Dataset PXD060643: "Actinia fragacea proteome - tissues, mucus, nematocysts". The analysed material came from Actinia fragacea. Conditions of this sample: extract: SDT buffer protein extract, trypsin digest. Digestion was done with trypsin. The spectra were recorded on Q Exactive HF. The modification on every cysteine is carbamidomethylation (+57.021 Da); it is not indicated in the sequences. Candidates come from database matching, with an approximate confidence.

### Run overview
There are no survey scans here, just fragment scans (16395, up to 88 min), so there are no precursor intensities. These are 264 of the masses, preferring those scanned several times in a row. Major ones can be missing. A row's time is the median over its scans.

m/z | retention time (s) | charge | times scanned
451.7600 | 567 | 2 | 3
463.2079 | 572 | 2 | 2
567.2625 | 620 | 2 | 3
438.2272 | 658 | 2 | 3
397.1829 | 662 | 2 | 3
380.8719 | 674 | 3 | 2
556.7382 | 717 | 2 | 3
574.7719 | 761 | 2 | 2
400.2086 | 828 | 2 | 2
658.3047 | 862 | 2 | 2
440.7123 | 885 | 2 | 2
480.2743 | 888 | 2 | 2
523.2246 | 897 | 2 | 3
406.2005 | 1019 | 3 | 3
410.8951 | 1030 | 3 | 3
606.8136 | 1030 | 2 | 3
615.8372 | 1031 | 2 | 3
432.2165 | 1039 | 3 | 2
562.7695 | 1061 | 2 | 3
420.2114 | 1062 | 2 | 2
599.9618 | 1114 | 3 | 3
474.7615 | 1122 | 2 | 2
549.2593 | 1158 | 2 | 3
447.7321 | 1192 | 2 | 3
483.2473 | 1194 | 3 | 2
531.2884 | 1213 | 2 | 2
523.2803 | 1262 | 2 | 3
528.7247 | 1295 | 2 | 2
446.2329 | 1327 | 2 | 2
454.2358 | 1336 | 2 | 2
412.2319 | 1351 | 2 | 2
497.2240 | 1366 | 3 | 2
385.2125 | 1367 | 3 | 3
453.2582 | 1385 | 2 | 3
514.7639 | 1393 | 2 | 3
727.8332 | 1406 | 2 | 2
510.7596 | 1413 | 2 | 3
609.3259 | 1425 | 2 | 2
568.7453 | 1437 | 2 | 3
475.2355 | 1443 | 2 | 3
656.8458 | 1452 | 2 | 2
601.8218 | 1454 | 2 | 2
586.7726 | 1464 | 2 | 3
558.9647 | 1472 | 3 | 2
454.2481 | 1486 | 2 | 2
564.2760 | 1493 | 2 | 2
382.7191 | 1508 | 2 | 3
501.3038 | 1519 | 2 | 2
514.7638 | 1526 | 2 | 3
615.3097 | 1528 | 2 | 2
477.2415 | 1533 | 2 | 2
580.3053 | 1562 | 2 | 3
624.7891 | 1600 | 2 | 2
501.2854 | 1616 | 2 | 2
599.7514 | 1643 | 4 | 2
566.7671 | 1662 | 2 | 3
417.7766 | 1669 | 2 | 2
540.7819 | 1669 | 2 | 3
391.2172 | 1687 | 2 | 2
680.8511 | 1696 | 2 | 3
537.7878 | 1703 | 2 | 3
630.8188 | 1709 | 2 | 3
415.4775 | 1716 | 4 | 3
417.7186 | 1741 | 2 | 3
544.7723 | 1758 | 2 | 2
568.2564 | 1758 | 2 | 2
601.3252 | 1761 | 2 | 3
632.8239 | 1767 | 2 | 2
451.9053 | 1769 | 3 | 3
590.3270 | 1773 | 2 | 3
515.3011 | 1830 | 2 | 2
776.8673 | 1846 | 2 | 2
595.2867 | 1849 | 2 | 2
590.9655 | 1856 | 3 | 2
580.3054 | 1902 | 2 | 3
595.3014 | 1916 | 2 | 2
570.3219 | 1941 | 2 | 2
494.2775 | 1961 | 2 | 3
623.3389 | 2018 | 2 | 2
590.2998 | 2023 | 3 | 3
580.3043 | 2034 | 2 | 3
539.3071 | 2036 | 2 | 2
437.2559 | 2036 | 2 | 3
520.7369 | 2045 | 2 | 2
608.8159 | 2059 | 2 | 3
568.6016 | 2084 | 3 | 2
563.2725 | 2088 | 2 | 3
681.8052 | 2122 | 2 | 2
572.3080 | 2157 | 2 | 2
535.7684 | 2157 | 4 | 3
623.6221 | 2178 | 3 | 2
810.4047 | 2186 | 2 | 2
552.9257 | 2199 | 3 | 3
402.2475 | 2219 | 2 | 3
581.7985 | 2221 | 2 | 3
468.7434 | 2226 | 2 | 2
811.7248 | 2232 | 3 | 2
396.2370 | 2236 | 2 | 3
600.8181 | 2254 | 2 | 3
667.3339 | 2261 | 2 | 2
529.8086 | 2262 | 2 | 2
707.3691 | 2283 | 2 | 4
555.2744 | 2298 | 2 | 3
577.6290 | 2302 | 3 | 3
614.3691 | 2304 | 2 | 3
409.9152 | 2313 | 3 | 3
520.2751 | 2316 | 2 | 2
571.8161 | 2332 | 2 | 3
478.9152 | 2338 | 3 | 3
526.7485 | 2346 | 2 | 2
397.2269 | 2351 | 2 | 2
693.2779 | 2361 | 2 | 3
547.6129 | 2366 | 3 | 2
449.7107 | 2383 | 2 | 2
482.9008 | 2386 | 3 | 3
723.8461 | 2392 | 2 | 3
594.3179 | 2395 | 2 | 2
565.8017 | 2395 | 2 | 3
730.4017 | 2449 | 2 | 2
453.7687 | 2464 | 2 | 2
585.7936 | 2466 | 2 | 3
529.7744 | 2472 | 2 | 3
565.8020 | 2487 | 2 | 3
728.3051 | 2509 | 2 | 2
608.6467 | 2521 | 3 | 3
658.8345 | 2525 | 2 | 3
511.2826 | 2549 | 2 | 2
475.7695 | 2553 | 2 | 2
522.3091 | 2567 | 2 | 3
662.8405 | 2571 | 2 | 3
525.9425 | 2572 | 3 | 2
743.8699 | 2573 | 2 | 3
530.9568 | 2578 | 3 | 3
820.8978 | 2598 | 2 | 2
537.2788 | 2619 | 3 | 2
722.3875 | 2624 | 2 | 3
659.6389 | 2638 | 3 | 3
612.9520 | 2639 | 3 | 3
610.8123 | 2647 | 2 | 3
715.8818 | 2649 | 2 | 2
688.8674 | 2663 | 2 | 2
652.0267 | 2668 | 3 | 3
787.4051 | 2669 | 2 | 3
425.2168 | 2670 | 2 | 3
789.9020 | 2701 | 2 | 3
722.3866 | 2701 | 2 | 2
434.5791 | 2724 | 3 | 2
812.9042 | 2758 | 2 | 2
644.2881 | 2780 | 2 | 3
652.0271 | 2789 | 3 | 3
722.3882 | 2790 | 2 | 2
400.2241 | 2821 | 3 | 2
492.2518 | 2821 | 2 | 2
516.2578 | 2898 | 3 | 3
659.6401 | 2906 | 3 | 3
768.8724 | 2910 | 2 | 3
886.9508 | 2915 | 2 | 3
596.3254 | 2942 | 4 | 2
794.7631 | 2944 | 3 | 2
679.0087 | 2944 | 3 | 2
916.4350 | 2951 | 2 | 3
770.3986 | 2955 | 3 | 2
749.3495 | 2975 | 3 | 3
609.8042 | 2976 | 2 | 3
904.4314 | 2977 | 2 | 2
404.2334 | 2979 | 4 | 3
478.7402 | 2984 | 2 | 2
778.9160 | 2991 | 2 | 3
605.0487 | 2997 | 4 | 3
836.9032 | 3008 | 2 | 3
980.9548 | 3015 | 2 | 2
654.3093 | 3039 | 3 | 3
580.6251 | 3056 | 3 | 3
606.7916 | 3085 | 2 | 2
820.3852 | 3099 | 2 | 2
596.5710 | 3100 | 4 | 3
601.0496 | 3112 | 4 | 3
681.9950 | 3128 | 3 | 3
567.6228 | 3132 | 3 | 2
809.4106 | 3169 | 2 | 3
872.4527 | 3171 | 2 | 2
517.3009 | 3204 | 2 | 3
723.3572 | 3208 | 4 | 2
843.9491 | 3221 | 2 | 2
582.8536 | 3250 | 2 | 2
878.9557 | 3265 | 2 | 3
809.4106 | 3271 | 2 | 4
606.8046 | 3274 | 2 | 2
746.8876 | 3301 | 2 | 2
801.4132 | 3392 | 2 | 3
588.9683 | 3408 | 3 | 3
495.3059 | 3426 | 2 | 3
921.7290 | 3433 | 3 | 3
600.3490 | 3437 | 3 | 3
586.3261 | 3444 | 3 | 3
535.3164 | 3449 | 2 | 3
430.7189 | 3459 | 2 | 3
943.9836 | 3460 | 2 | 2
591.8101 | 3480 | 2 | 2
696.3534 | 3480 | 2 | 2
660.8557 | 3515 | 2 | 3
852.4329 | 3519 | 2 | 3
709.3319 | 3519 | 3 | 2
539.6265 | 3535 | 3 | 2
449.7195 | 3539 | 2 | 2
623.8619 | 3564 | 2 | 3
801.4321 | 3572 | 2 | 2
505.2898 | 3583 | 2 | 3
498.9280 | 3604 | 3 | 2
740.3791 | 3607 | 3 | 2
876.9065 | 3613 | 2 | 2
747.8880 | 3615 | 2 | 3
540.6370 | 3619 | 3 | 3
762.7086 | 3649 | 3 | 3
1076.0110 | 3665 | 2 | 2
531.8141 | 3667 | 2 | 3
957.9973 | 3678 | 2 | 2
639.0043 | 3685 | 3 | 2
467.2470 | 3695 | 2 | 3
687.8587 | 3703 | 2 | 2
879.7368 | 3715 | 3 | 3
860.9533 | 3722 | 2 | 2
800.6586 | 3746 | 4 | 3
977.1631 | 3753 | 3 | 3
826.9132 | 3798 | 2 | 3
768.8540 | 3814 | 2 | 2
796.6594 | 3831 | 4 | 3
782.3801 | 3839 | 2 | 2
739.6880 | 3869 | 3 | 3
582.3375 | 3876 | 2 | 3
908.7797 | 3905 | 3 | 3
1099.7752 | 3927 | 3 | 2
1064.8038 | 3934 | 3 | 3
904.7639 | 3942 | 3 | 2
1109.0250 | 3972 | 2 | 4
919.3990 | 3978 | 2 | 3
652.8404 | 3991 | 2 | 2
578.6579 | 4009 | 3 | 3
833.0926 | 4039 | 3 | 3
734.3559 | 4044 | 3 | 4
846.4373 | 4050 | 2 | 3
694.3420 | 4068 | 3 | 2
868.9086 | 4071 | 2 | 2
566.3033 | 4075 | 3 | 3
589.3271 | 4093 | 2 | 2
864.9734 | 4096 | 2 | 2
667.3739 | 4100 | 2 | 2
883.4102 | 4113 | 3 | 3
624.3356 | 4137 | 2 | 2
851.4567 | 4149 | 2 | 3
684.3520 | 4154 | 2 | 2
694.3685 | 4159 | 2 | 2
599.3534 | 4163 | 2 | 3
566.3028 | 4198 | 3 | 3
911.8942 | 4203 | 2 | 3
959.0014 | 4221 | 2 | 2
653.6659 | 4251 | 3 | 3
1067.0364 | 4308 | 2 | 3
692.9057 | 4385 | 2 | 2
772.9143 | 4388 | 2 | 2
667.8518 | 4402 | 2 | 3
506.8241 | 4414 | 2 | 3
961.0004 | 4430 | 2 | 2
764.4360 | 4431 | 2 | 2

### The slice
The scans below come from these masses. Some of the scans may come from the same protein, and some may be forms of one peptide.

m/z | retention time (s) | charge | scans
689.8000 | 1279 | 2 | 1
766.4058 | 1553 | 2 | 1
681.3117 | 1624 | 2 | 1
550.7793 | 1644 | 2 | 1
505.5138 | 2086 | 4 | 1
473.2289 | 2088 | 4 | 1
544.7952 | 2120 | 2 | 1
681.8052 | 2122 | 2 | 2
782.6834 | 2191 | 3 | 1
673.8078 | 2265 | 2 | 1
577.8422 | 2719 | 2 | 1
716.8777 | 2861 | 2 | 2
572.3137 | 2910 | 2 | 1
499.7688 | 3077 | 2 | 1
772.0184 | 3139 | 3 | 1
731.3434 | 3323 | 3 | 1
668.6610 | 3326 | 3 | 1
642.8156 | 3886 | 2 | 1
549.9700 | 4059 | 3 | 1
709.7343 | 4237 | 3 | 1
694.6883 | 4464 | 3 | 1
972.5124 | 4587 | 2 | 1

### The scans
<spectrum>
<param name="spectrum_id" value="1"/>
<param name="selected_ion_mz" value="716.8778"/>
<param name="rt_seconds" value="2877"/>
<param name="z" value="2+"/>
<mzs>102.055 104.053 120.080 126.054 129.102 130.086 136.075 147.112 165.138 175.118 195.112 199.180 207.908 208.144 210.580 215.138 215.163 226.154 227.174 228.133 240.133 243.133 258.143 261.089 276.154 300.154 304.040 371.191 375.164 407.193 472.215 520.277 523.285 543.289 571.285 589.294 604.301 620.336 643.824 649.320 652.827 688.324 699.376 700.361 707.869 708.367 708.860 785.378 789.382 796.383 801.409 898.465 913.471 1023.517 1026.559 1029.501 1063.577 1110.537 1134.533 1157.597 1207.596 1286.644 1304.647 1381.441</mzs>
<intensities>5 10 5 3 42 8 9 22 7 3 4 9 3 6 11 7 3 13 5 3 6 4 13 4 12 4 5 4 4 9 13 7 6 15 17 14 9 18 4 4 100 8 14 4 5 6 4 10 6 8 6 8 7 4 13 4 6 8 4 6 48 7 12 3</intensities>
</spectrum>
Peak assignments: 147.112 = y1 +K | 276.154 = y2 +E | 407.193 = y3 +M | 520.277 = y4 +I | 649.320 = y5 +E | 1304.647 = y10 | 652.827 = y10^2 | 543.289 = b4 | 913.471 = b7 +LQE | 1026.559 = b8 +I | 1157.597 = b9 +M | 1286.644 = b10 +E | 643.824 = b10^2 | 129.102 = y1-H2O | 130.086 = y1-NH3 | 258.143 = y2-H2O | 707.869 = parent-H2O^2 | 708.367 = parent-NH3^2 | 215.138 = internal-EI-CO | 243.133 = internal-EI | 261.089 = internal-ME | 371.191 = internal-LQE | 102.055 = imm(E) | 104.053 = imm(M)
Proposed peptide: KWLDLQEIMEK - 70% or something else - 30%

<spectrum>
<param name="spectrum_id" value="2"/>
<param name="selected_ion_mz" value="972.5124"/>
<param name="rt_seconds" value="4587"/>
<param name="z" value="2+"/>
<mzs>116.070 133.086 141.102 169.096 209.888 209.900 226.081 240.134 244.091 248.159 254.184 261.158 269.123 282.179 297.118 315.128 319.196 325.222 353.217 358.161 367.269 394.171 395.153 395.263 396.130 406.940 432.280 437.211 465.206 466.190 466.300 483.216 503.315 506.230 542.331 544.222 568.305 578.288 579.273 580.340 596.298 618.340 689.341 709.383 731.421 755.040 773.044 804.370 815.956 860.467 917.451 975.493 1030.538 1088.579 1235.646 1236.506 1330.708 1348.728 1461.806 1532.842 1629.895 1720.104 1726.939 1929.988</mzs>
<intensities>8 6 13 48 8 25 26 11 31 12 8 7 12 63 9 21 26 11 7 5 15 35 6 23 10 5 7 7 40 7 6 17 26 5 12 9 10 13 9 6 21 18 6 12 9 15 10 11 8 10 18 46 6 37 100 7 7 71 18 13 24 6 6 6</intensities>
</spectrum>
Peak assignments: 248.159 = y2 +TK | 319.196 = y3 +A | 432.280 = y4 +I | 503.315 = y5 +A | 618.340 = y6 +D | 731.421 = y7 +I | 860.467 = y8 +E | 975.493 = y9 +D | 1088.579 = y10 +I | 1235.646 = y11 +F | 1348.728 = y12 +I | 1461.806 = y13 +I | 1532.842 = y14 +A | 1629.895 = y15 +P | 244.091 = b2 +EN | 315.128 = b3 +A | 483.216 = b5 +PA | 596.298 = b6 +I | 709.383 = b7 +I | 1330.708 = y12-H2O | 226.081 = b2-H2O | 297.118 = b3-H2O | 394.171 = b4-H2O | 395.153 = b4-NH3 | 465.206 = b5-H2O | 466.190 = b5-NH3 | 578.288 = b6-H2O | 579.273 = b6-NH3 | 568.305 = a6 | 141.102 = internal-AP-CO | 169.096 = internal-AP | 240.134 = internal-APA | 261.158 = internal-IF | 282.179 = internal-PAI | 353.217 = internal-APAI | 358.161 = internal-IDE | 395.263 = internal-PAII | 542.331 = internal-PAIIF
Proposed peptide: ENAPAIIFIDEIDAIATK - 90%
From: 26S proteasome regulatory subunit 6B (LOC116303493, A0A6P8IRN0, Actinia tenebrosa)

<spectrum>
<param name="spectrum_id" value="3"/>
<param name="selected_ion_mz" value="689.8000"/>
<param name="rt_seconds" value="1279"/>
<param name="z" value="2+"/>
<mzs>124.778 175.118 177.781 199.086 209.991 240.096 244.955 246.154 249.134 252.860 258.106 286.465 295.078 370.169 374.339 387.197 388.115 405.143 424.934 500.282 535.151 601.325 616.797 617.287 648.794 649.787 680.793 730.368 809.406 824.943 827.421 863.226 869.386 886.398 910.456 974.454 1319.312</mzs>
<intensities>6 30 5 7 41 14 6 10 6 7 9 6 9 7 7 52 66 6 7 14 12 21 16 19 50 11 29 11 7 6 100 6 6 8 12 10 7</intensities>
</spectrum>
Peak assignments: 175.118 = y1 +R | 387.197 = y3 +PD | 500.282 = y4 +L | 601.325 = y5 +T | 730.368 = y6 +E | 827.421 = y7 +P | 974.454 = y8 +M[Oxidation] | 258.106 = b2 +QE | 405.143 = b3 +M[Oxidation] | 370.169 = y3-NH3 | 809.406 = y7-H2O | 910.456 = y8-CH4SO | 240.096 = b2-H2O | 388.115 = b3-NH3 | 535.151 = b4-NH3 | 680.793 = parent-H2O^2 | 295.078 = internal-M[Oxidation]M[Oxidation]
Proposed peptide: QEM[Oxidation]M[Oxidation]PETLPDR - 99%
From: Microtubule-associated protein futsch-like (LOC116298974, A0A6P8ICI1, Actinia tenebrosa)

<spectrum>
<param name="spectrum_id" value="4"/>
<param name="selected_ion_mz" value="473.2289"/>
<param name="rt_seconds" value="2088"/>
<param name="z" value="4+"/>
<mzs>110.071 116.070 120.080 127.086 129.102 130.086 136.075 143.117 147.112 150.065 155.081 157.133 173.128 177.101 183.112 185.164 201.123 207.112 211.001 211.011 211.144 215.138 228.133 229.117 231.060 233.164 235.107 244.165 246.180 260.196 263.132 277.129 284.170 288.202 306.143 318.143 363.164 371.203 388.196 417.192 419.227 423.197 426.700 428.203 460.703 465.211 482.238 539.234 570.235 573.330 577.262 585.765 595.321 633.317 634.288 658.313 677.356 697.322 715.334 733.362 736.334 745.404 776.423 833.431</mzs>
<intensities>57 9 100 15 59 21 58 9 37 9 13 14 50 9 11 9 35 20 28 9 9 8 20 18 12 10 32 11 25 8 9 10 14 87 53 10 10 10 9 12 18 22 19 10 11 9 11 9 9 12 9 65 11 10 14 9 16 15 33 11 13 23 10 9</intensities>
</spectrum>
Peak assignments: 147.112 = y1 +K | 284.170 = y2 +H | 371.203 = y3 +S | 658.313 = y6 +GTE | 715.334 = y7 +G | 426.700 = y8^2 +H | 585.765 = y12^2 | 634.288 = y13^2 +P | 423.197 = y13^3 | 736.334 = y15^2 +FG | 235.107 = b2 +YA | 306.143 = b3 +A | 419.227 = b4 +L | 129.102 = y1-H2O | 130.086 = y1-NH3 | 177.101 = y3-H2O^2 | 482.238 = y4-H2O | 697.322 = y7-H2O | 207.112 = a2 | 127.086 = internal-GP-CO | 155.081 = internal-GP | 110.071 = imm(H) | 120.080 = imm(F) | 136.075 = imm(Y)
Proposed peptide: YAALFGPGGFGHGGTESHK - 99%
From: Cysteine-rich protein 2-like (LOC116297631, A0A6P8I2K4, Actinia tenebrosa)

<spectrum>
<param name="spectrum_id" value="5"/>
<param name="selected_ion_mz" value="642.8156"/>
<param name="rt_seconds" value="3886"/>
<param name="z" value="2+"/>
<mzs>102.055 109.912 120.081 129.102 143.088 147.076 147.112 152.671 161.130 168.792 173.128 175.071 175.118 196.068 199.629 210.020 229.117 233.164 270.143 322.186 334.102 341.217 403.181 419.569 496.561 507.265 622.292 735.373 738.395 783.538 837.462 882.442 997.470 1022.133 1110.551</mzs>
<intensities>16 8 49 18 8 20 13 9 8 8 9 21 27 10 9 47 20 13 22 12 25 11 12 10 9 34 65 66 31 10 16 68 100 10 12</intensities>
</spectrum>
Peak assignments: 175.118 = y1 +R | 322.186 = y2 +F | 507.265 = y4 +NA | 622.292 = y5 +D | 735.373 = y6 +L | 882.442 = y7 +F | 997.470 = y8 +D | 1110.551 = y9 +I | 175.071 = b2 +SS | 403.181 = b4 +ID | 270.143 = b3-H2O | 147.076 = a2 | 229.117 = internal-ID | 120.081 = imm(F)
Proposed peptide: SSIDFLDNAFR - 99%
From: N-acetylglucosamine-6-sulfatase-like (LOC116287356, A0A6P8H2R4, Actinia tenebrosa)

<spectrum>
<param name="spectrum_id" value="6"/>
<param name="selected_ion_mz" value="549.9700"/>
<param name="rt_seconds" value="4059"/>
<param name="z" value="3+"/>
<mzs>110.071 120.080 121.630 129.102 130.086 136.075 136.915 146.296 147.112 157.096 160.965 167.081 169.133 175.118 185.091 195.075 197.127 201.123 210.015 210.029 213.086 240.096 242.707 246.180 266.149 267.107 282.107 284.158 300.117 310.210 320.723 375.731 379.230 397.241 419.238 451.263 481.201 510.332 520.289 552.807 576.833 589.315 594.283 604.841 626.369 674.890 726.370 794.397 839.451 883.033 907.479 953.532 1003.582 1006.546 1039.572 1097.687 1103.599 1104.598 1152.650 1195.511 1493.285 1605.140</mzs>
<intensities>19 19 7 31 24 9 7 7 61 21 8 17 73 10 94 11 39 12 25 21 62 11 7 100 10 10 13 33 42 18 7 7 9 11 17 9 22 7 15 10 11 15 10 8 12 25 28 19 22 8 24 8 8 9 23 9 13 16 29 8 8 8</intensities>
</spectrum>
Peak assignments: 147.112 = y1 +K | 246.180 = y2 +V | 589.315 = y5 +EVD | 726.370 = y6 +H | 839.451 = y7 +L | 1039.572 = y9 +SI | 520.289 = y9^2 | 1152.650 = y10 +L | 576.833 = y10^2 | 626.369 = y11^2 +V | 674.890 = y12^2 +P | 213.086 = b2 +DP | 300.117 = b3 +S | 129.102 = y1-H2O | 130.086 = y1-NH3 | 195.075 = b2-H2O | 282.107 = b3-H2O | 185.091 = a2 | 169.133 = internal-PV-CO | 197.127 = internal-PV | 201.123 = internal-LS | 266.149 = internal-SPV-H2O | 267.107 = internal-HE | 284.158 = internal-SPV | 310.210 = internal-PVL | 397.241 = internal-SPVL | 451.263 = internal-SILH | 481.201 = internal-HEVD | 110.071 = imm(H)
Proposed peptide: DPSPVLSILHEVDVK - 99%
From: protein-tyrosine-phosphatase (LOC116294928, A0A6P8HSR6, Actinia tenebrosa)

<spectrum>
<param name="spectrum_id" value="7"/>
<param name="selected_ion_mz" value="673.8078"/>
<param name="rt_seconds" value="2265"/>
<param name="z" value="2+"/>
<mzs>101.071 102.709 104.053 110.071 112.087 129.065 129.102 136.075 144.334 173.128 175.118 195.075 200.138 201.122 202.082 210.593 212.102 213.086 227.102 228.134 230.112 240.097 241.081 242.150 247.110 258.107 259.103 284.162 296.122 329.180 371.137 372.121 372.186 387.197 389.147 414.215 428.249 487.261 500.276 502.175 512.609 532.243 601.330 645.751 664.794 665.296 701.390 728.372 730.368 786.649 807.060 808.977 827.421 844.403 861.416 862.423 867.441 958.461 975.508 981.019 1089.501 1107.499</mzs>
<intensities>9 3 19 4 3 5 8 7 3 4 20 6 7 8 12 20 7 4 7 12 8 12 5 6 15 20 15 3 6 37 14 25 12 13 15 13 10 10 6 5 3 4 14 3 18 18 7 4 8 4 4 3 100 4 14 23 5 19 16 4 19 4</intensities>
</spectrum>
Relative to scan 3, the neutral mass is about 31.98 Da lighter. Recurring here: that scan's b2, y1, y3, y4, y5, y6 and y7.
Peak assignments: 175.118 = y1 +R | 387.197 = y3 +PD | 500.276 = y4 +L | 601.330 = y5 +T | 730.368 = y6 +E | 827.421 = y7 +P | 414.215 = y7^2 | 958.461 = y8 +M | 1089.501 = y9 +M | 258.107 = b2 +QE | 389.147 = b3 +M | 240.097 = b2-H2O | 241.081 = b2-NH3 | 371.137 = b3-H2O | 372.121 = b3-NH3 | 502.175 = b4-H2O | 101.071 = a1 | 230.112 = a2 | 664.794 = parent-H2O^2 | 665.296 = parent-NH3^2 | 213.086 = internal-PD | 227.102 = internal-PE | 104.053 = imm(M) | 112.087 = imm(R-NH3)
Proposed peptide: QEMMPETLPDR - 99%
From: Microtubule-associated protein futsch-like (LOC116298974, A0A6P8ICI1, Actinia tenebrosa)

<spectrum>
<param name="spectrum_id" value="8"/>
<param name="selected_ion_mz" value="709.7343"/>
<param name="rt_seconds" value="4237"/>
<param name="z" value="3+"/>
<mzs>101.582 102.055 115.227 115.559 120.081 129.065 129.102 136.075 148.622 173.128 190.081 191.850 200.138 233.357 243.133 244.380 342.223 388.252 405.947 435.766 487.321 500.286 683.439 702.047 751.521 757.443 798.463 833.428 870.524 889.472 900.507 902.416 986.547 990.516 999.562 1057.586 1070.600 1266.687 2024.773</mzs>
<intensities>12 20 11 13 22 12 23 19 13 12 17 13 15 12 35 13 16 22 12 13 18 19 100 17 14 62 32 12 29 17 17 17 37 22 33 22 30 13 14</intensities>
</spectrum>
Peak assignments: 388.252 = y3 +QLK | 487.321 = y4 +V | 683.439 = y6 +PV | 342.223 = y6^2 | 798.463 = y7 +D | 986.547 = y9 +ST | 1057.586 = y10 +A | 757.443 = b7 | 870.524 = b8 +L | 435.766 = b8^2 | 999.562 = b9 +E | 500.286 = b9^2 | 1070.600 = b10 +A | 129.102 = y1-H2O | 243.133 = internal-LE | 102.055 = imm(E)
Proposed peptide: KDLSTIVLEAASTDPVVQLK - 90%
From: Importin subunit alpha (LOC116286811, A0A6P8H922, Actinia tenebrosa)

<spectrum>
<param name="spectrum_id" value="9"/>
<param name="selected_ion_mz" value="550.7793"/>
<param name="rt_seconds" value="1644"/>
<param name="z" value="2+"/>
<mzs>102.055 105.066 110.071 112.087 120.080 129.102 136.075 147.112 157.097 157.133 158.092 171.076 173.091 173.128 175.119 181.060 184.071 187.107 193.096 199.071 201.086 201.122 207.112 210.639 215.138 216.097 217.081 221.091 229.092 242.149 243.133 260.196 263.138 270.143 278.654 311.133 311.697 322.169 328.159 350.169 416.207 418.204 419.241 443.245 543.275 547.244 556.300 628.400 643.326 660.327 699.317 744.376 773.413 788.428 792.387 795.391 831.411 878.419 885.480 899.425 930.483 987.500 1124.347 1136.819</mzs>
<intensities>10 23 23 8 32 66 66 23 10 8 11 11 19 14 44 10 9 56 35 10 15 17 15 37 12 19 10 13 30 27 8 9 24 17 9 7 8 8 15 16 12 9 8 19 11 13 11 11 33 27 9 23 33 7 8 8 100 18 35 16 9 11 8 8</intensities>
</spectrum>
Peak assignments: 175.119 = y1 +R | 419.241 = y3 +LM | 556.300 = y4 +H | 643.326 = y5 +S | 322.169 = y5^2 | 744.376 = y6 +T | 831.411 = y7 +S | 416.207 = y7^2 | 930.483 = y8 +V | 987.500 = y9 +G | 171.076 = b2 +[Acetyl]-AG | 270.143 = b3 +V | 795.391 = b8 | 158.092 = y1-NH3 | 242.149 = a3 | 110.071 = imm(H) | 112.087 = imm(R-NH3)
Proposed peptide: [Acetyl]-AGVSTSHLMR - 99%
From: NADH dehydrogenase [ubiquinone] 1 beta subcomplex subunit 9 (LOC116296596, A0A6P8HYX0, Actinia tenebrosa)

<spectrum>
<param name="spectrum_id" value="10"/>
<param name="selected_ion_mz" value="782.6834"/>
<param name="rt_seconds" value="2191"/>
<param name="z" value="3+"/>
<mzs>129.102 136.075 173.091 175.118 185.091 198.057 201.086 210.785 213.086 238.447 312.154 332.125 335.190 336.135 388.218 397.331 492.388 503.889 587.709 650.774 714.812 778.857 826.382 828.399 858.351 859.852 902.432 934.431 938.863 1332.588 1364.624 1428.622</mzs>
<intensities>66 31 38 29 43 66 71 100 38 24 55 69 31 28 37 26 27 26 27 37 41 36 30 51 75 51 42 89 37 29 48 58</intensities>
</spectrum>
Peak assignments: 335.190 = y3 +STK | 826.382 = y7 | 1428.622 = y13 | 714.812 = y13^2 | 778.857 = y14^2 +K | 828.399 = y15^2 +V | 934.431 = y17^2 +PD | 201.086 = b2 +AE | 332.125 = b3 +M | 129.102 = y1-H2O | 1364.624 = y13-CH4SO | 902.432 = y17-CH4SO^2 | 173.091 = a2 | 312.154 = internal-PDV
Proposed peptide: AEMM[Oxidation]PDVKPDM[Oxidation]SGVTQFDSTK - 90%
From: Microtubule-associated protein futsch-like (LOC116298974, A0A6P8ICI1, Actinia tenebrosa)

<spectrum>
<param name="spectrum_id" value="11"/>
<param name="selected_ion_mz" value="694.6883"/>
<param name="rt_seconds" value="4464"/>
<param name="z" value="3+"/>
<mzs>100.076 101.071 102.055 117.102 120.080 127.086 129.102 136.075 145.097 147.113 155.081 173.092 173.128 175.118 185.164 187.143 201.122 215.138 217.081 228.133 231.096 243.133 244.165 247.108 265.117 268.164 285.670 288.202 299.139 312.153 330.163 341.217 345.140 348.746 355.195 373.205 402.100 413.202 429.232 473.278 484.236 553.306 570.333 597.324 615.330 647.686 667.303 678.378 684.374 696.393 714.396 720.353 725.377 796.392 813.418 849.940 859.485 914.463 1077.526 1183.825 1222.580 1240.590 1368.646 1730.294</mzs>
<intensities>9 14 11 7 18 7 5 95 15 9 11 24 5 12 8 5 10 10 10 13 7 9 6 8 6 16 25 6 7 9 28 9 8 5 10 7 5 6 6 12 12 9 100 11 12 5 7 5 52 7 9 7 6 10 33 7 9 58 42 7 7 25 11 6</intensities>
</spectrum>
Peak assignments: 175.118 = y1 +R | 288.202 = y2 +L | 473.278 = y4 +GQ | 570.333 = y5 +P | 285.670 = y5^2 | 684.374 = y6 +N | 813.418 = y7 +E | 914.463 = y8 +T | 1077.526 = y9 +Y | 1240.590 = y10 +Y | 1368.646 = y11 +Q | 173.092 = b2 +AT | 373.205 = b4 +LS | 615.330 = b6 +EL | 714.396 = b7 +V | 553.306 = y5-NH3 | 796.392 = y7-NH3 | 1222.580 = y10-H2O | 155.081 = b2-H2O | 268.164 = b3-H2O | 355.195 = b4-H2O | 484.236 = b5-H2O | 597.324 = b6-H2O | 696.393 = b7-H2O | 145.097 = a2 | 173.128 = internal-LS-CO | 187.143 = internal-TL-CO | 201.122 = internal-LS | 215.138 = internal-TL | 217.081 = internal-SE | 228.133 = internal-VQ | 231.096 = internal-TE | 243.133 = internal-EL | 247.108 = internal-YT-H2O | 265.117 = internal-YT | 312.153 = internal-LSE-H2O | 330.163 = internal-LSE | 341.217 = internal-LVQ | 345.140 = internal-TEN | 429.232 = internal-SELV | 101.071 = imm(Q) | 102.055 = imm(E) | 136.075 = imm(Y)
Proposed peptide: ATLSELVQYYTENPGQLR - 99%
From: protein-tyrosine-phosphatase (LOC116294928, A0A6P8HSR6, Actinia tenebrosa)

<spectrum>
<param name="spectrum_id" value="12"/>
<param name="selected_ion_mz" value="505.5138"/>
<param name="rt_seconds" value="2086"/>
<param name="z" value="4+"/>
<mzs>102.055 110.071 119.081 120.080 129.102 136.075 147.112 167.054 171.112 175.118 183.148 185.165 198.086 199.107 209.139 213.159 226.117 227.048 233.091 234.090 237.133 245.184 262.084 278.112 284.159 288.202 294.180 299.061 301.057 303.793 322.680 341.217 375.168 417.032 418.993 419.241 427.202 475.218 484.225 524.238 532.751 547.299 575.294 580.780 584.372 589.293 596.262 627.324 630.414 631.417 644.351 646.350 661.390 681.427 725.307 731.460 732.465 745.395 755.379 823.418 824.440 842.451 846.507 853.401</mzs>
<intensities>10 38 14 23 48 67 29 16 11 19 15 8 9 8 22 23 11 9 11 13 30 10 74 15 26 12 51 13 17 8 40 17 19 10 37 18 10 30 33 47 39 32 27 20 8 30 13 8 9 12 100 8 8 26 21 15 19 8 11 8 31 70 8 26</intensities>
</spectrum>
Peak assignments: 175.118 = y1 +R | 288.202 = y2 +L | 419.241 = y3 +M | 547.299 = y4 +Q | 644.351 = y5 +P | 322.680 = y5^2 | 745.395 = y6 +T | 842.451 = y7 +P | 237.133 = b2 +HV | 596.262 = b5 +ETE | 725.307 = b6 +E | 853.401 = b7 +K | 427.202 = b7^2 | 484.225 = b8^2 +N | 532.751 = b9^2 +P | 589.293 = b10^2 +L | 627.324 = y5-NH3 | 824.440 = y7-H2O | 475.218 = b8-H2O^2 | 524.238 = b9-NH3^2 | 580.780 = b10-NH3^2 | 209.139 = a2 | 171.112 = internal-PT-CO | 199.107 = internal-PT | 226.117 = internal-PQ | 102.055 = imm(E) | 110.071 = imm(H)
Proposed peptide: HVETEEKNPLPTPQMLR - 99%
From: Microtubule-associated protein futsch-like (LOC116298974, A0A6P8ICI1, Actinia tenebrosa)

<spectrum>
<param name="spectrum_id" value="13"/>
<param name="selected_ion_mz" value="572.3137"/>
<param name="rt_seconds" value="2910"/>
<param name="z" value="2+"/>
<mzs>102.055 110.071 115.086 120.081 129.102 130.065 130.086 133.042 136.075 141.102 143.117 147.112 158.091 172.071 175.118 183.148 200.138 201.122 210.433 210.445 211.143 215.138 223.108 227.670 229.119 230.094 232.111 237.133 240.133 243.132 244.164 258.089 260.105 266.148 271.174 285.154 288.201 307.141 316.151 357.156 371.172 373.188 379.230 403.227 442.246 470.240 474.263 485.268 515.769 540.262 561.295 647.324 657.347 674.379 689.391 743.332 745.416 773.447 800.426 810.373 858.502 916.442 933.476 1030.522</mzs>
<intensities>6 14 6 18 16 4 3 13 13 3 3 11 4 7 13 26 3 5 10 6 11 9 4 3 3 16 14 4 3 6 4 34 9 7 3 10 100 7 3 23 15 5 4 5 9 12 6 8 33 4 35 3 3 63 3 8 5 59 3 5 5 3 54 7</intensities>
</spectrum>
Peak assignments: 175.118 = y1 +R | 288.201 = y2 +L | 403.227 = y3 +D | 474.263 = y4 +A | 561.295 = y5 +S | 674.379 = y6 +L | 773.447 = y7 +V | 933.476 = y8 +C | 1030.522 = y9 +P | 515.769 = y9^2 | 211.143 = b2 +LP | 371.172 = b3 +C | 470.240 = b4 +V | 158.091 = y1-NH3 | 271.174 = y2-NH3 | 657.347 = y6-NH3 | 916.442 = y8-NH3 | 183.148 = a2 | 442.246 = a4 | 201.122 = internal-LS | 229.119 = internal-DL | 230.094 = internal-PC-CO | 232.111 = internal-CV-CO | 258.089 = internal-PC | 260.105 = internal-CV | 357.156 = internal-PCV | 373.188 = internal-CVL | 133.042 = imm(C(cam))
Proposed peptide: LPCVLSADLR - 99%
From: Electron transfer flavoprotein subunit beta (LOC116292106, A0A6P8HRF6, Actinia tenebrosa)

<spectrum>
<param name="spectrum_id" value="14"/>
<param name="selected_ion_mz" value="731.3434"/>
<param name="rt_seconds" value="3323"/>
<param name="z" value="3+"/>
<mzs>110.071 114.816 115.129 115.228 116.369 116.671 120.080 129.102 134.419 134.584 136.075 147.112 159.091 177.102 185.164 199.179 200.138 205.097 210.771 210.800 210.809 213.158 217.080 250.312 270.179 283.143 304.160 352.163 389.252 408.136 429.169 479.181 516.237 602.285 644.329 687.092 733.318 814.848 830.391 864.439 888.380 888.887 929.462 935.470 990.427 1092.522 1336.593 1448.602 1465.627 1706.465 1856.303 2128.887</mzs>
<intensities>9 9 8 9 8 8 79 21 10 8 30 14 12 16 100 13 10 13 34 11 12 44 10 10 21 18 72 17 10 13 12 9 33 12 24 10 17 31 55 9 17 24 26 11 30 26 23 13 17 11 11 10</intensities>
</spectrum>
Peak assignments: 304.160 = y2 +ER | 516.237 = y4 +PD | 644.329 = y5 +K | 830.391 = y7 +GE | 929.462 = y8 +V | 1092.522 = y9 +Y | 1336.593 = y11 +DE | 1465.627 = y12 +E | 733.318 = y12^2 | 814.848 = y13^2 +Y | 888.380 = y14^2 +F | 990.427 = y16^2 +GF | 213.158 = b2 +LV | 270.179 = b3 +G | 602.285 = y10-H2O^2 | 1448.602 = y12-NH3 | 185.164 = a2 | 177.102 = internal-GF-CO | 205.097 = internal-GF | 352.163 = internal-GFF | 408.136 = internal-YED | 120.080 = imm(F) | 136.075 = imm(Y) | 888.887 = y14^2 isotope
Proposed peptide: LVGFFYEDEYVGEKPDER - 99%
From: Radial spoke head 1 homolog (LOC116306947, A0A6P8J4M7, Actinia tenebrosa)

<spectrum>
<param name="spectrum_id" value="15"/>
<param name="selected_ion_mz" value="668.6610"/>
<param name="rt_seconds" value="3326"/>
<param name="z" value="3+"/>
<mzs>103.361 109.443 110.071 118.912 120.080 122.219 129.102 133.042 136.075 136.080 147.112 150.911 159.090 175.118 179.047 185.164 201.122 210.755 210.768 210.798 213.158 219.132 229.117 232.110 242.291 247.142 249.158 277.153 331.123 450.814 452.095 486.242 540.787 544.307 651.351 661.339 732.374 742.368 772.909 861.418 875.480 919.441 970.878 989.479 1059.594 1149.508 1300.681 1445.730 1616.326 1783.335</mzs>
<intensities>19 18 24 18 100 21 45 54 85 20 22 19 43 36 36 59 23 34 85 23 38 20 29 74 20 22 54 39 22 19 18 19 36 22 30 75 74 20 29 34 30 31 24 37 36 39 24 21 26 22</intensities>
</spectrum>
Peak assignments: 175.118 = y1 +R | 661.339 = y6 | 732.374 = y7 +A | 861.418 = y8 +E | 989.479 = y9 +Q | 1149.508 = y10 +C | 201.122 = b2 +IS | 742.368 = b8 | 486.242 = y9-H2O^2 | 331.123 = internal-SGAD | 133.042 = imm(C(cam))
Proposed peptide: ISGADINAICQEAGMQAVR - 90%
From: 26S proteasome regulatory subunit 6B (LOC116303493, A0A6P8IRN0, Actinia tenebrosa)

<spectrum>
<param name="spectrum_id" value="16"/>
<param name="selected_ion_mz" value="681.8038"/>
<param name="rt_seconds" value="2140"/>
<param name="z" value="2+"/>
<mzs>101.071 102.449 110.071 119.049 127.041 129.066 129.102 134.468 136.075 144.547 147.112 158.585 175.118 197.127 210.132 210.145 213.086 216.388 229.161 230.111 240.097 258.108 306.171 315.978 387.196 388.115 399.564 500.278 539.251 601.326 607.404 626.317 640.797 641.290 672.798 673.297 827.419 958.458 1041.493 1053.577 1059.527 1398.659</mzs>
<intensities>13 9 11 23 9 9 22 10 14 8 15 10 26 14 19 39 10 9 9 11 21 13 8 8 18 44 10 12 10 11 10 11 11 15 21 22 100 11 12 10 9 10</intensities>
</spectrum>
Against scan 3, the neutral mass is about 15.99 Da lighter. The peaks in common include that scan's b2, y1, y3, y4, y5 and y7. Moved by the same mass: that scan's y8 to 958.458.
Peak assignments: 175.118 = y1 +R | 387.196 = y3 +PD | 500.278 = y4 +L | 601.326 = y5 +T | 827.419 = y7 +PE | 958.458 = y8 +M | 258.108 = b2 +QE | 1041.493 = y9-CH4SO | 240.097 = b2-H2O | 388.115 = b3-NH3 | 101.071 = a1 | 230.111 = a2 | 672.798 = parent-H2O^2 | 213.086 = internal-PD | 673.297 = parent-H2O^2 isotope
Proposed peptide: QEM[Oxidation]MPETLPDR - 99%
From: Microtubule-associated protein futsch-like (LOC116298974, A0A6P8ICI1, Actinia tenebrosa)

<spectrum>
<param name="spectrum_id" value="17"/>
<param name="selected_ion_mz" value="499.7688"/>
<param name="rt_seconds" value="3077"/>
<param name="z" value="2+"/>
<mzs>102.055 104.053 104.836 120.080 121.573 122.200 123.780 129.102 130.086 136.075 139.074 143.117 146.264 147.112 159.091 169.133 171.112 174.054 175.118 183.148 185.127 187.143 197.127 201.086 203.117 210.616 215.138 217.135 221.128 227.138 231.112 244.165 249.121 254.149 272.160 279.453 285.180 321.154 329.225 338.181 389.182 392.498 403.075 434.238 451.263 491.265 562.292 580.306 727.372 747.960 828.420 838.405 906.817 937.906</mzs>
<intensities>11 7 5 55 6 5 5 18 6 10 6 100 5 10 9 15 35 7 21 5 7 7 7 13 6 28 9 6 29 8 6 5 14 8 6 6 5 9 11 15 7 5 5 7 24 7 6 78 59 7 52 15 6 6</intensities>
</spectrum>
Peak assignments: 175.118 = y1 +R | 338.181 = y2 +Y | 451.263 = y3 +L | 580.306 = y4 +E | 727.372 = y5 +F | 828.420 = y6 +T | 171.112 = b2 +GL | 272.160 = b3 +T | 321.154 = y2-NH3 | 434.238 = y3-NH3 | 562.292 = y4-H2O | 254.149 = b3-H2O | 143.117 = a2 | 244.165 = a3 | 187.143 = internal-LT-CO | 197.127 = internal-LT-H2O | 215.138 = internal-LT | 221.128 = internal-TF-CO | 231.112 = internal-TF-H2O | 249.121 = internal-TF | 102.055 = imm(E) | 120.080 = imm(F) | 136.075 = imm(Y)
Proposed peptide: GLTFELYR - 99%
From: Uncharacterized protein LOC116292101 (LOC116292101, A0A6P8HFM3, Actinia tenebrosa)

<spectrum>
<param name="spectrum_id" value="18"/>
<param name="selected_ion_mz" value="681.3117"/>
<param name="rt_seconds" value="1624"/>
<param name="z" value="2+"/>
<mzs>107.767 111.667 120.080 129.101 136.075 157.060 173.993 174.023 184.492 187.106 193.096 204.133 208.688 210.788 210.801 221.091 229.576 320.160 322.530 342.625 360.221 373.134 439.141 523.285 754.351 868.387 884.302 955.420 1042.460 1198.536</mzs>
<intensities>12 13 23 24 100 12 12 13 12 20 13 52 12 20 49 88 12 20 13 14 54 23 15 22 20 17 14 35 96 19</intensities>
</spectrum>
Peak assignments: 204.133 = y2 +GK | 360.221 = y4 +GV | 523.285 = y5 +Y | 754.351 = y7 +CA | 868.387 = y8 +N | 955.420 = y9 +S | 1042.460 = y10 +S | 1198.536 = y12 +GV | 221.091 = b2 +YG | 320.160 = b3 +V | 129.101 = y1-H2O | 187.106 = y2-NH3 | 193.096 = a2 | 136.075 = imm(Y)
Proposed peptide: YGVSSNCAYGVGK - 99%
From: Uncharacterized protein LOC116287167 (LOC116287167, A0A6P8GZS5, Actinia tenebrosa)

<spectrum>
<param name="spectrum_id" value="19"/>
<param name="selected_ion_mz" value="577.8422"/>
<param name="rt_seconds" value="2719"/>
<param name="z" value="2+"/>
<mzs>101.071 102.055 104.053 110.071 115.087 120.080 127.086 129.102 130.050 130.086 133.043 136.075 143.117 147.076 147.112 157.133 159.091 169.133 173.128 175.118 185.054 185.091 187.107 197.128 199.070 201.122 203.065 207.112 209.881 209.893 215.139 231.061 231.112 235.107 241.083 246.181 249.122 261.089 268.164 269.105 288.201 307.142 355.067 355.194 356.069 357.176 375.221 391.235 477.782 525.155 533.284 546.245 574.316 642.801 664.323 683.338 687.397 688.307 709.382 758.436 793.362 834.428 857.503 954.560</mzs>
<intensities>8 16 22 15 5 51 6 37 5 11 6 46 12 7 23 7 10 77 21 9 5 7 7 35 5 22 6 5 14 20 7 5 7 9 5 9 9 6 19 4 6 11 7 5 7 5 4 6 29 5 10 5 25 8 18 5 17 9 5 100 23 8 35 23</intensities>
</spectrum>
Peak assignments: 147.112 = y1 +K | 246.181 = y2 +V | 375.221 = y3 +E | 574.316 = y5 +AQ | 687.397 = y6 +L | 758.436 = y7 +A | 857.503 = y8 +V | 954.560 = y9 +P | 477.782 = y9^2 | 201.122 = b2 +LS | 129.102 = y1-H2O | 130.086 = y1-NH3 | 173.128 = a2 | 268.164 = internal-PVA | 355.194 = internal-SPVA | 357.176 = internal-QEV | 101.071 = imm(Q) | 102.055 = imm(E)
Proposed peptide: LSPVALAQEVK - 99%
From: Dynactin subunit 2-B-like (LOC116301145, A0A6P8IH23, Actinia tenebrosa)

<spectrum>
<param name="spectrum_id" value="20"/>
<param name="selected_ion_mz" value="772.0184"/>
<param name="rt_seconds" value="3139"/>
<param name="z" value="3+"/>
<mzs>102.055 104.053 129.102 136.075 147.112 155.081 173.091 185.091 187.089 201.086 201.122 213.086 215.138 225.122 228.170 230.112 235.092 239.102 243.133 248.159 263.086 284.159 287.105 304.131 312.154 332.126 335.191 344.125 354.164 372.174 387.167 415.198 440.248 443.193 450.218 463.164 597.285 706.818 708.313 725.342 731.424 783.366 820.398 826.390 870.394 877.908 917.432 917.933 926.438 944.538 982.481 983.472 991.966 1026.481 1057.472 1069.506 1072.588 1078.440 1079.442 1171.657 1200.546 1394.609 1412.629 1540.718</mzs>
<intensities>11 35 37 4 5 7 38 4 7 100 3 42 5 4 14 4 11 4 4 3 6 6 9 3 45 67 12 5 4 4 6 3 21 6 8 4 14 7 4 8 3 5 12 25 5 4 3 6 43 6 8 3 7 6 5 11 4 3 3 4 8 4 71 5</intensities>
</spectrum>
Compared with scan 10, this peptide measures about 31.99 Da lighter. Recurring here: scan 10's b2, b3, y3 and y7.
Peak assignments: 147.112 = y1 +K | 248.159 = y2 +T | 335.191 = y3 +S | 450.218 = y4 +D | 597.285 = y5 +F | 725.342 = y6 +Q | 826.390 = y7 +T | 982.481 = y9 +GV | 1069.506 = y10 +S | 1200.546 = y11 +M | 1412.629 = y13 +PD | 706.818 = y13^2 | 1540.718 = y14 +K | 820.398 = y15^2 +V | 877.908 = y16^2 +D | 926.438 = y17^2 +P | 991.966 = y18^2 +M | 1057.472 = y19^2 +M | 201.086 = b2 +AE | 332.126 = b3 +M | 463.164 = b4 +M | 129.102 = y1-H2O | 708.313 = y6-NH3 | 1394.609 = y13-H2O | 917.432 = y17-H2O^2 | 917.933 = y17-NH3^2 | 443.193 = b8-NH3^2 | 173.091 = a2 | 304.131 = a3 | 185.091 = internal-PD-CO | 201.122 = internal-VT | 213.086 = internal-PD | 228.170 = internal-VK | 230.112 = internal-TQ | 235.092 = internal-MM-CO | 263.086 = internal-MM | 312.154 = internal-PDV | 344.125 = internal-MPD | 440.248 = internal-PDVK | 102.055 = imm(E) | 104.053 = imm(M)
Proposed peptide: AEMMPDVKPDMSGVTQFDSTK - 99%
From: Microtubule-associated protein futsch-like (LOC116298974, A0A6P8ICI1, Actinia tenebrosa)

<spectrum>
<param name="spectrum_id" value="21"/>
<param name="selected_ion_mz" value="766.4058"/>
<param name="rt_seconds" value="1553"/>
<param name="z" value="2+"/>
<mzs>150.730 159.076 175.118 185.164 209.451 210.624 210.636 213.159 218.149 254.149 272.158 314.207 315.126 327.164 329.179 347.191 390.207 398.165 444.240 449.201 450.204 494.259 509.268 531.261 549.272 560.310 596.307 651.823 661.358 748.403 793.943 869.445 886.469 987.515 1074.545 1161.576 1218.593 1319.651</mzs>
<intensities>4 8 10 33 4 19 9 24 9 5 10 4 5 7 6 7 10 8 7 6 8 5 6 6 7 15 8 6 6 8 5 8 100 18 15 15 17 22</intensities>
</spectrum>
Peak assignments: 175.118 = y1 +R | 390.207 = y3 +SQ | 560.310 = y5 +GL | 661.358 = y6 +T | 886.469 = y8 +PQ | 987.515 = y9 +T | 494.259 = y9^2 | 1074.545 = y10 +S | 1161.576 = y11 +S | 1218.593 = y12 +G | 1319.651 = y13 +T | 213.159 = b2 +VL | 314.207 = b3 +T | 869.445 = y8-NH3 | 185.164 = a2 | 159.076 = internal-TG | 254.149 = internal-LTG-H2O | 272.158 = internal-LTG | 327.164 = internal-TPQ | 329.179 = internal-LSQ
Proposed peptide: VLTGSSTPQTGLSQR - 99%
From: Dynactin subunit 2-B-like (LOC116301145, A0A6P8IH23, Actinia tenebrosa)

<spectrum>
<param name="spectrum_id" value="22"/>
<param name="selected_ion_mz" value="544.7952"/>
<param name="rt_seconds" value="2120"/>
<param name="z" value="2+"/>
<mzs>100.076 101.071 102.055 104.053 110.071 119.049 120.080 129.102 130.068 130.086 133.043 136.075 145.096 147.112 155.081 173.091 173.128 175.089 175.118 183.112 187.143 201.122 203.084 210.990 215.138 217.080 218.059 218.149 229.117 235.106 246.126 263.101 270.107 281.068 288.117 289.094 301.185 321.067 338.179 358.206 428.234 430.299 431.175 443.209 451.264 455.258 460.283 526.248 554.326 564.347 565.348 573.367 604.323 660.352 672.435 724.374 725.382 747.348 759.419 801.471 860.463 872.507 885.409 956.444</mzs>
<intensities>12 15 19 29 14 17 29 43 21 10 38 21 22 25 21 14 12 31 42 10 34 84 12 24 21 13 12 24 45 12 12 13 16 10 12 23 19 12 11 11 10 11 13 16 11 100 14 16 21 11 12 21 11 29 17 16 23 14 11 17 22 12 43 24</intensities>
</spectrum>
Peak assignments: 147.112 = y1 +K | 218.149 = y2 +A | 430.299 = y4 +LV | 660.352 = y6 +DD | 759.419 = y7 +V | 860.463 = y8 +T | 229.117 = b2 +VE | 129.102 = y1-H2O | 130.086 = y1-NH3 | 526.248 = b5-H2O | 201.122 = a2 | 431.175 = internal-TVDD | 443.209 = internal-VDDL | 102.055 = imm(E)
Proposed peptide: VETVDDLVAK - 99%
From: Electron transfer flavoprotein subunit beta (LOC116292106, A0A6P8HRF6, Actinia tenebrosa)

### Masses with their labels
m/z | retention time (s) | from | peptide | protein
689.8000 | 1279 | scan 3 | QEM[Oxidation]M[Oxidation]PETLPDR | Microtubule-associated protein futsch-like (A0A6P8ICI1)
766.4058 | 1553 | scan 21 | VLTGSSTPQTGLSQR | Dynactin subunit 2-B-like (A0A6P8IH23)
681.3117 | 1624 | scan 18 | YGVSSNCAYGVGK | Uncharacterized protein LOC116287167 (A0A6P8GZS5)
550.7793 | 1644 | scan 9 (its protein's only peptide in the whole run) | [Acetyl]-AGVSTSHLMR | NADH dehydrogenase [ubiquinone] 1 beta subcomplex subunit 9 (A0A6P8HYX0) (rests on one peptide)
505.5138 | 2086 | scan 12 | HVETEEKNPLPTPQMLR | Microtubule-associated protein futsch-like (A0A6P8ICI1)
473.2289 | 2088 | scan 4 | YAALFGPGGFGHGGTESHK | Cysteine-rich protein 2-like (A0A6P8I2K4)
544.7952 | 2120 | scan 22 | VETVDDLVAK | Electron transfer flavoprotein subunit beta (A0A6P8HRF6)
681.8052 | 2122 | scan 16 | QEM[Oxidation]MPETLPDR | Microtubule-associated protein futsch-like (A0A6P8ICI1)
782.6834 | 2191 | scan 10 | AEMM[Oxidation]PDVKPDM[Oxidation]SGVTQFDSTK | Microtubule-associated protein futsch-like (A0A6P8ICI1)
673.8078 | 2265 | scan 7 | QEMMPETLPDR | Microtubule-associated protein futsch-like (A0A6P8ICI1)
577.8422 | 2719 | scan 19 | LSPVALAQEVK | Dynactin subunit 2-B-like (A0A6P8IH23)
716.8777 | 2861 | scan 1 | KWLDLQEIMEK (uncertain) | -
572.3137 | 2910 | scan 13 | LPCVLSADLR | Electron transfer flavoprotein subunit beta (A0A6P8HRF6)
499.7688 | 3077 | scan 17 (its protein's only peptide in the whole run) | GLTFELYR | Uncharacterized protein LOC116292101 (A0A6P8HFM3) (rests on one peptide)
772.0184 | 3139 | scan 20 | AEMMPDVKPDMSGVTQFDSTK | Microtubule-associated protein futsch-like (A0A6P8ICI1)
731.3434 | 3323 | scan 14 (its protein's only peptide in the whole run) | LVGFFYEDEYVGEKPDER | Radial spoke head 1 homolog (A0A6P8J4M7) (rests on one peptide)
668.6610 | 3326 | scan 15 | ISGADINAICQEAGMQAVR | 26S proteasome regulatory subunit 6B (A0A6P8IRN0)
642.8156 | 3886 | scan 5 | SSIDFLDNAFR | N-acetylglucosamine-6-sulfatase-like (A0A6P8H2R4)
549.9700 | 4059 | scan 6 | DPSPVLSILHEVDVK | protein-tyrosine-phosphatase (A0A6P8HSR6)
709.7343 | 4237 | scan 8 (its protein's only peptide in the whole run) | KDLSTIVLEAASTDPVVQLK | Importin subunit alpha (A0A6P8H922) (rests on one peptide)
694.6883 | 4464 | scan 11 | ATLSELVQYYTENPGQLR | protein-tyrosine-phosphatase (A0A6P8HSR6)
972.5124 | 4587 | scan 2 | ENAPAIIFIDEIDAIATK | 26S proteasome regulatory subunit 6B (A0A6P8IRN0)

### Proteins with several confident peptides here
- Scans 2 and 15: 2 peptides of 26S proteasome regulatory subunit 6B (LOC116303493, A0A6P8IRN0, Actinia tenebrosa). These scans cover residues 253-270 and 367-385 of its 415 residues.
- Scans 3, 7, 10, 12, 16 and 20: 3 peptides of Microtubule-associated protein futsch-like (LOC116298974, A0A6P8ICI1, Actinia tenebrosa). These scans cover residues 115-135, 174-190 and 267-277 of its 348 residues.
- Scans 6 and 11: 2 peptides of protein-tyrosine-phosphatase (LOC116294928, A0A6P8HSR6, Actinia tenebrosa). These scans cover residues 72-89 and 414-428 of its 560 residues.
- Scans 13 and 22: 2 peptides of Electron transfer flavoprotein subunit beta (LOC116292106, A0A6P8HRF6, Actinia tenebrosa). These scans cover residues 177-186 and 239-248 of its 256 residues.
- Scans 19 and 21: 2 peptides of Dynactin subunit 2-B-like (LOC116301145, A0A6P8IH23, Actinia tenebrosa). These scans cover residues 134-144 and 163-177 of its 405 residues.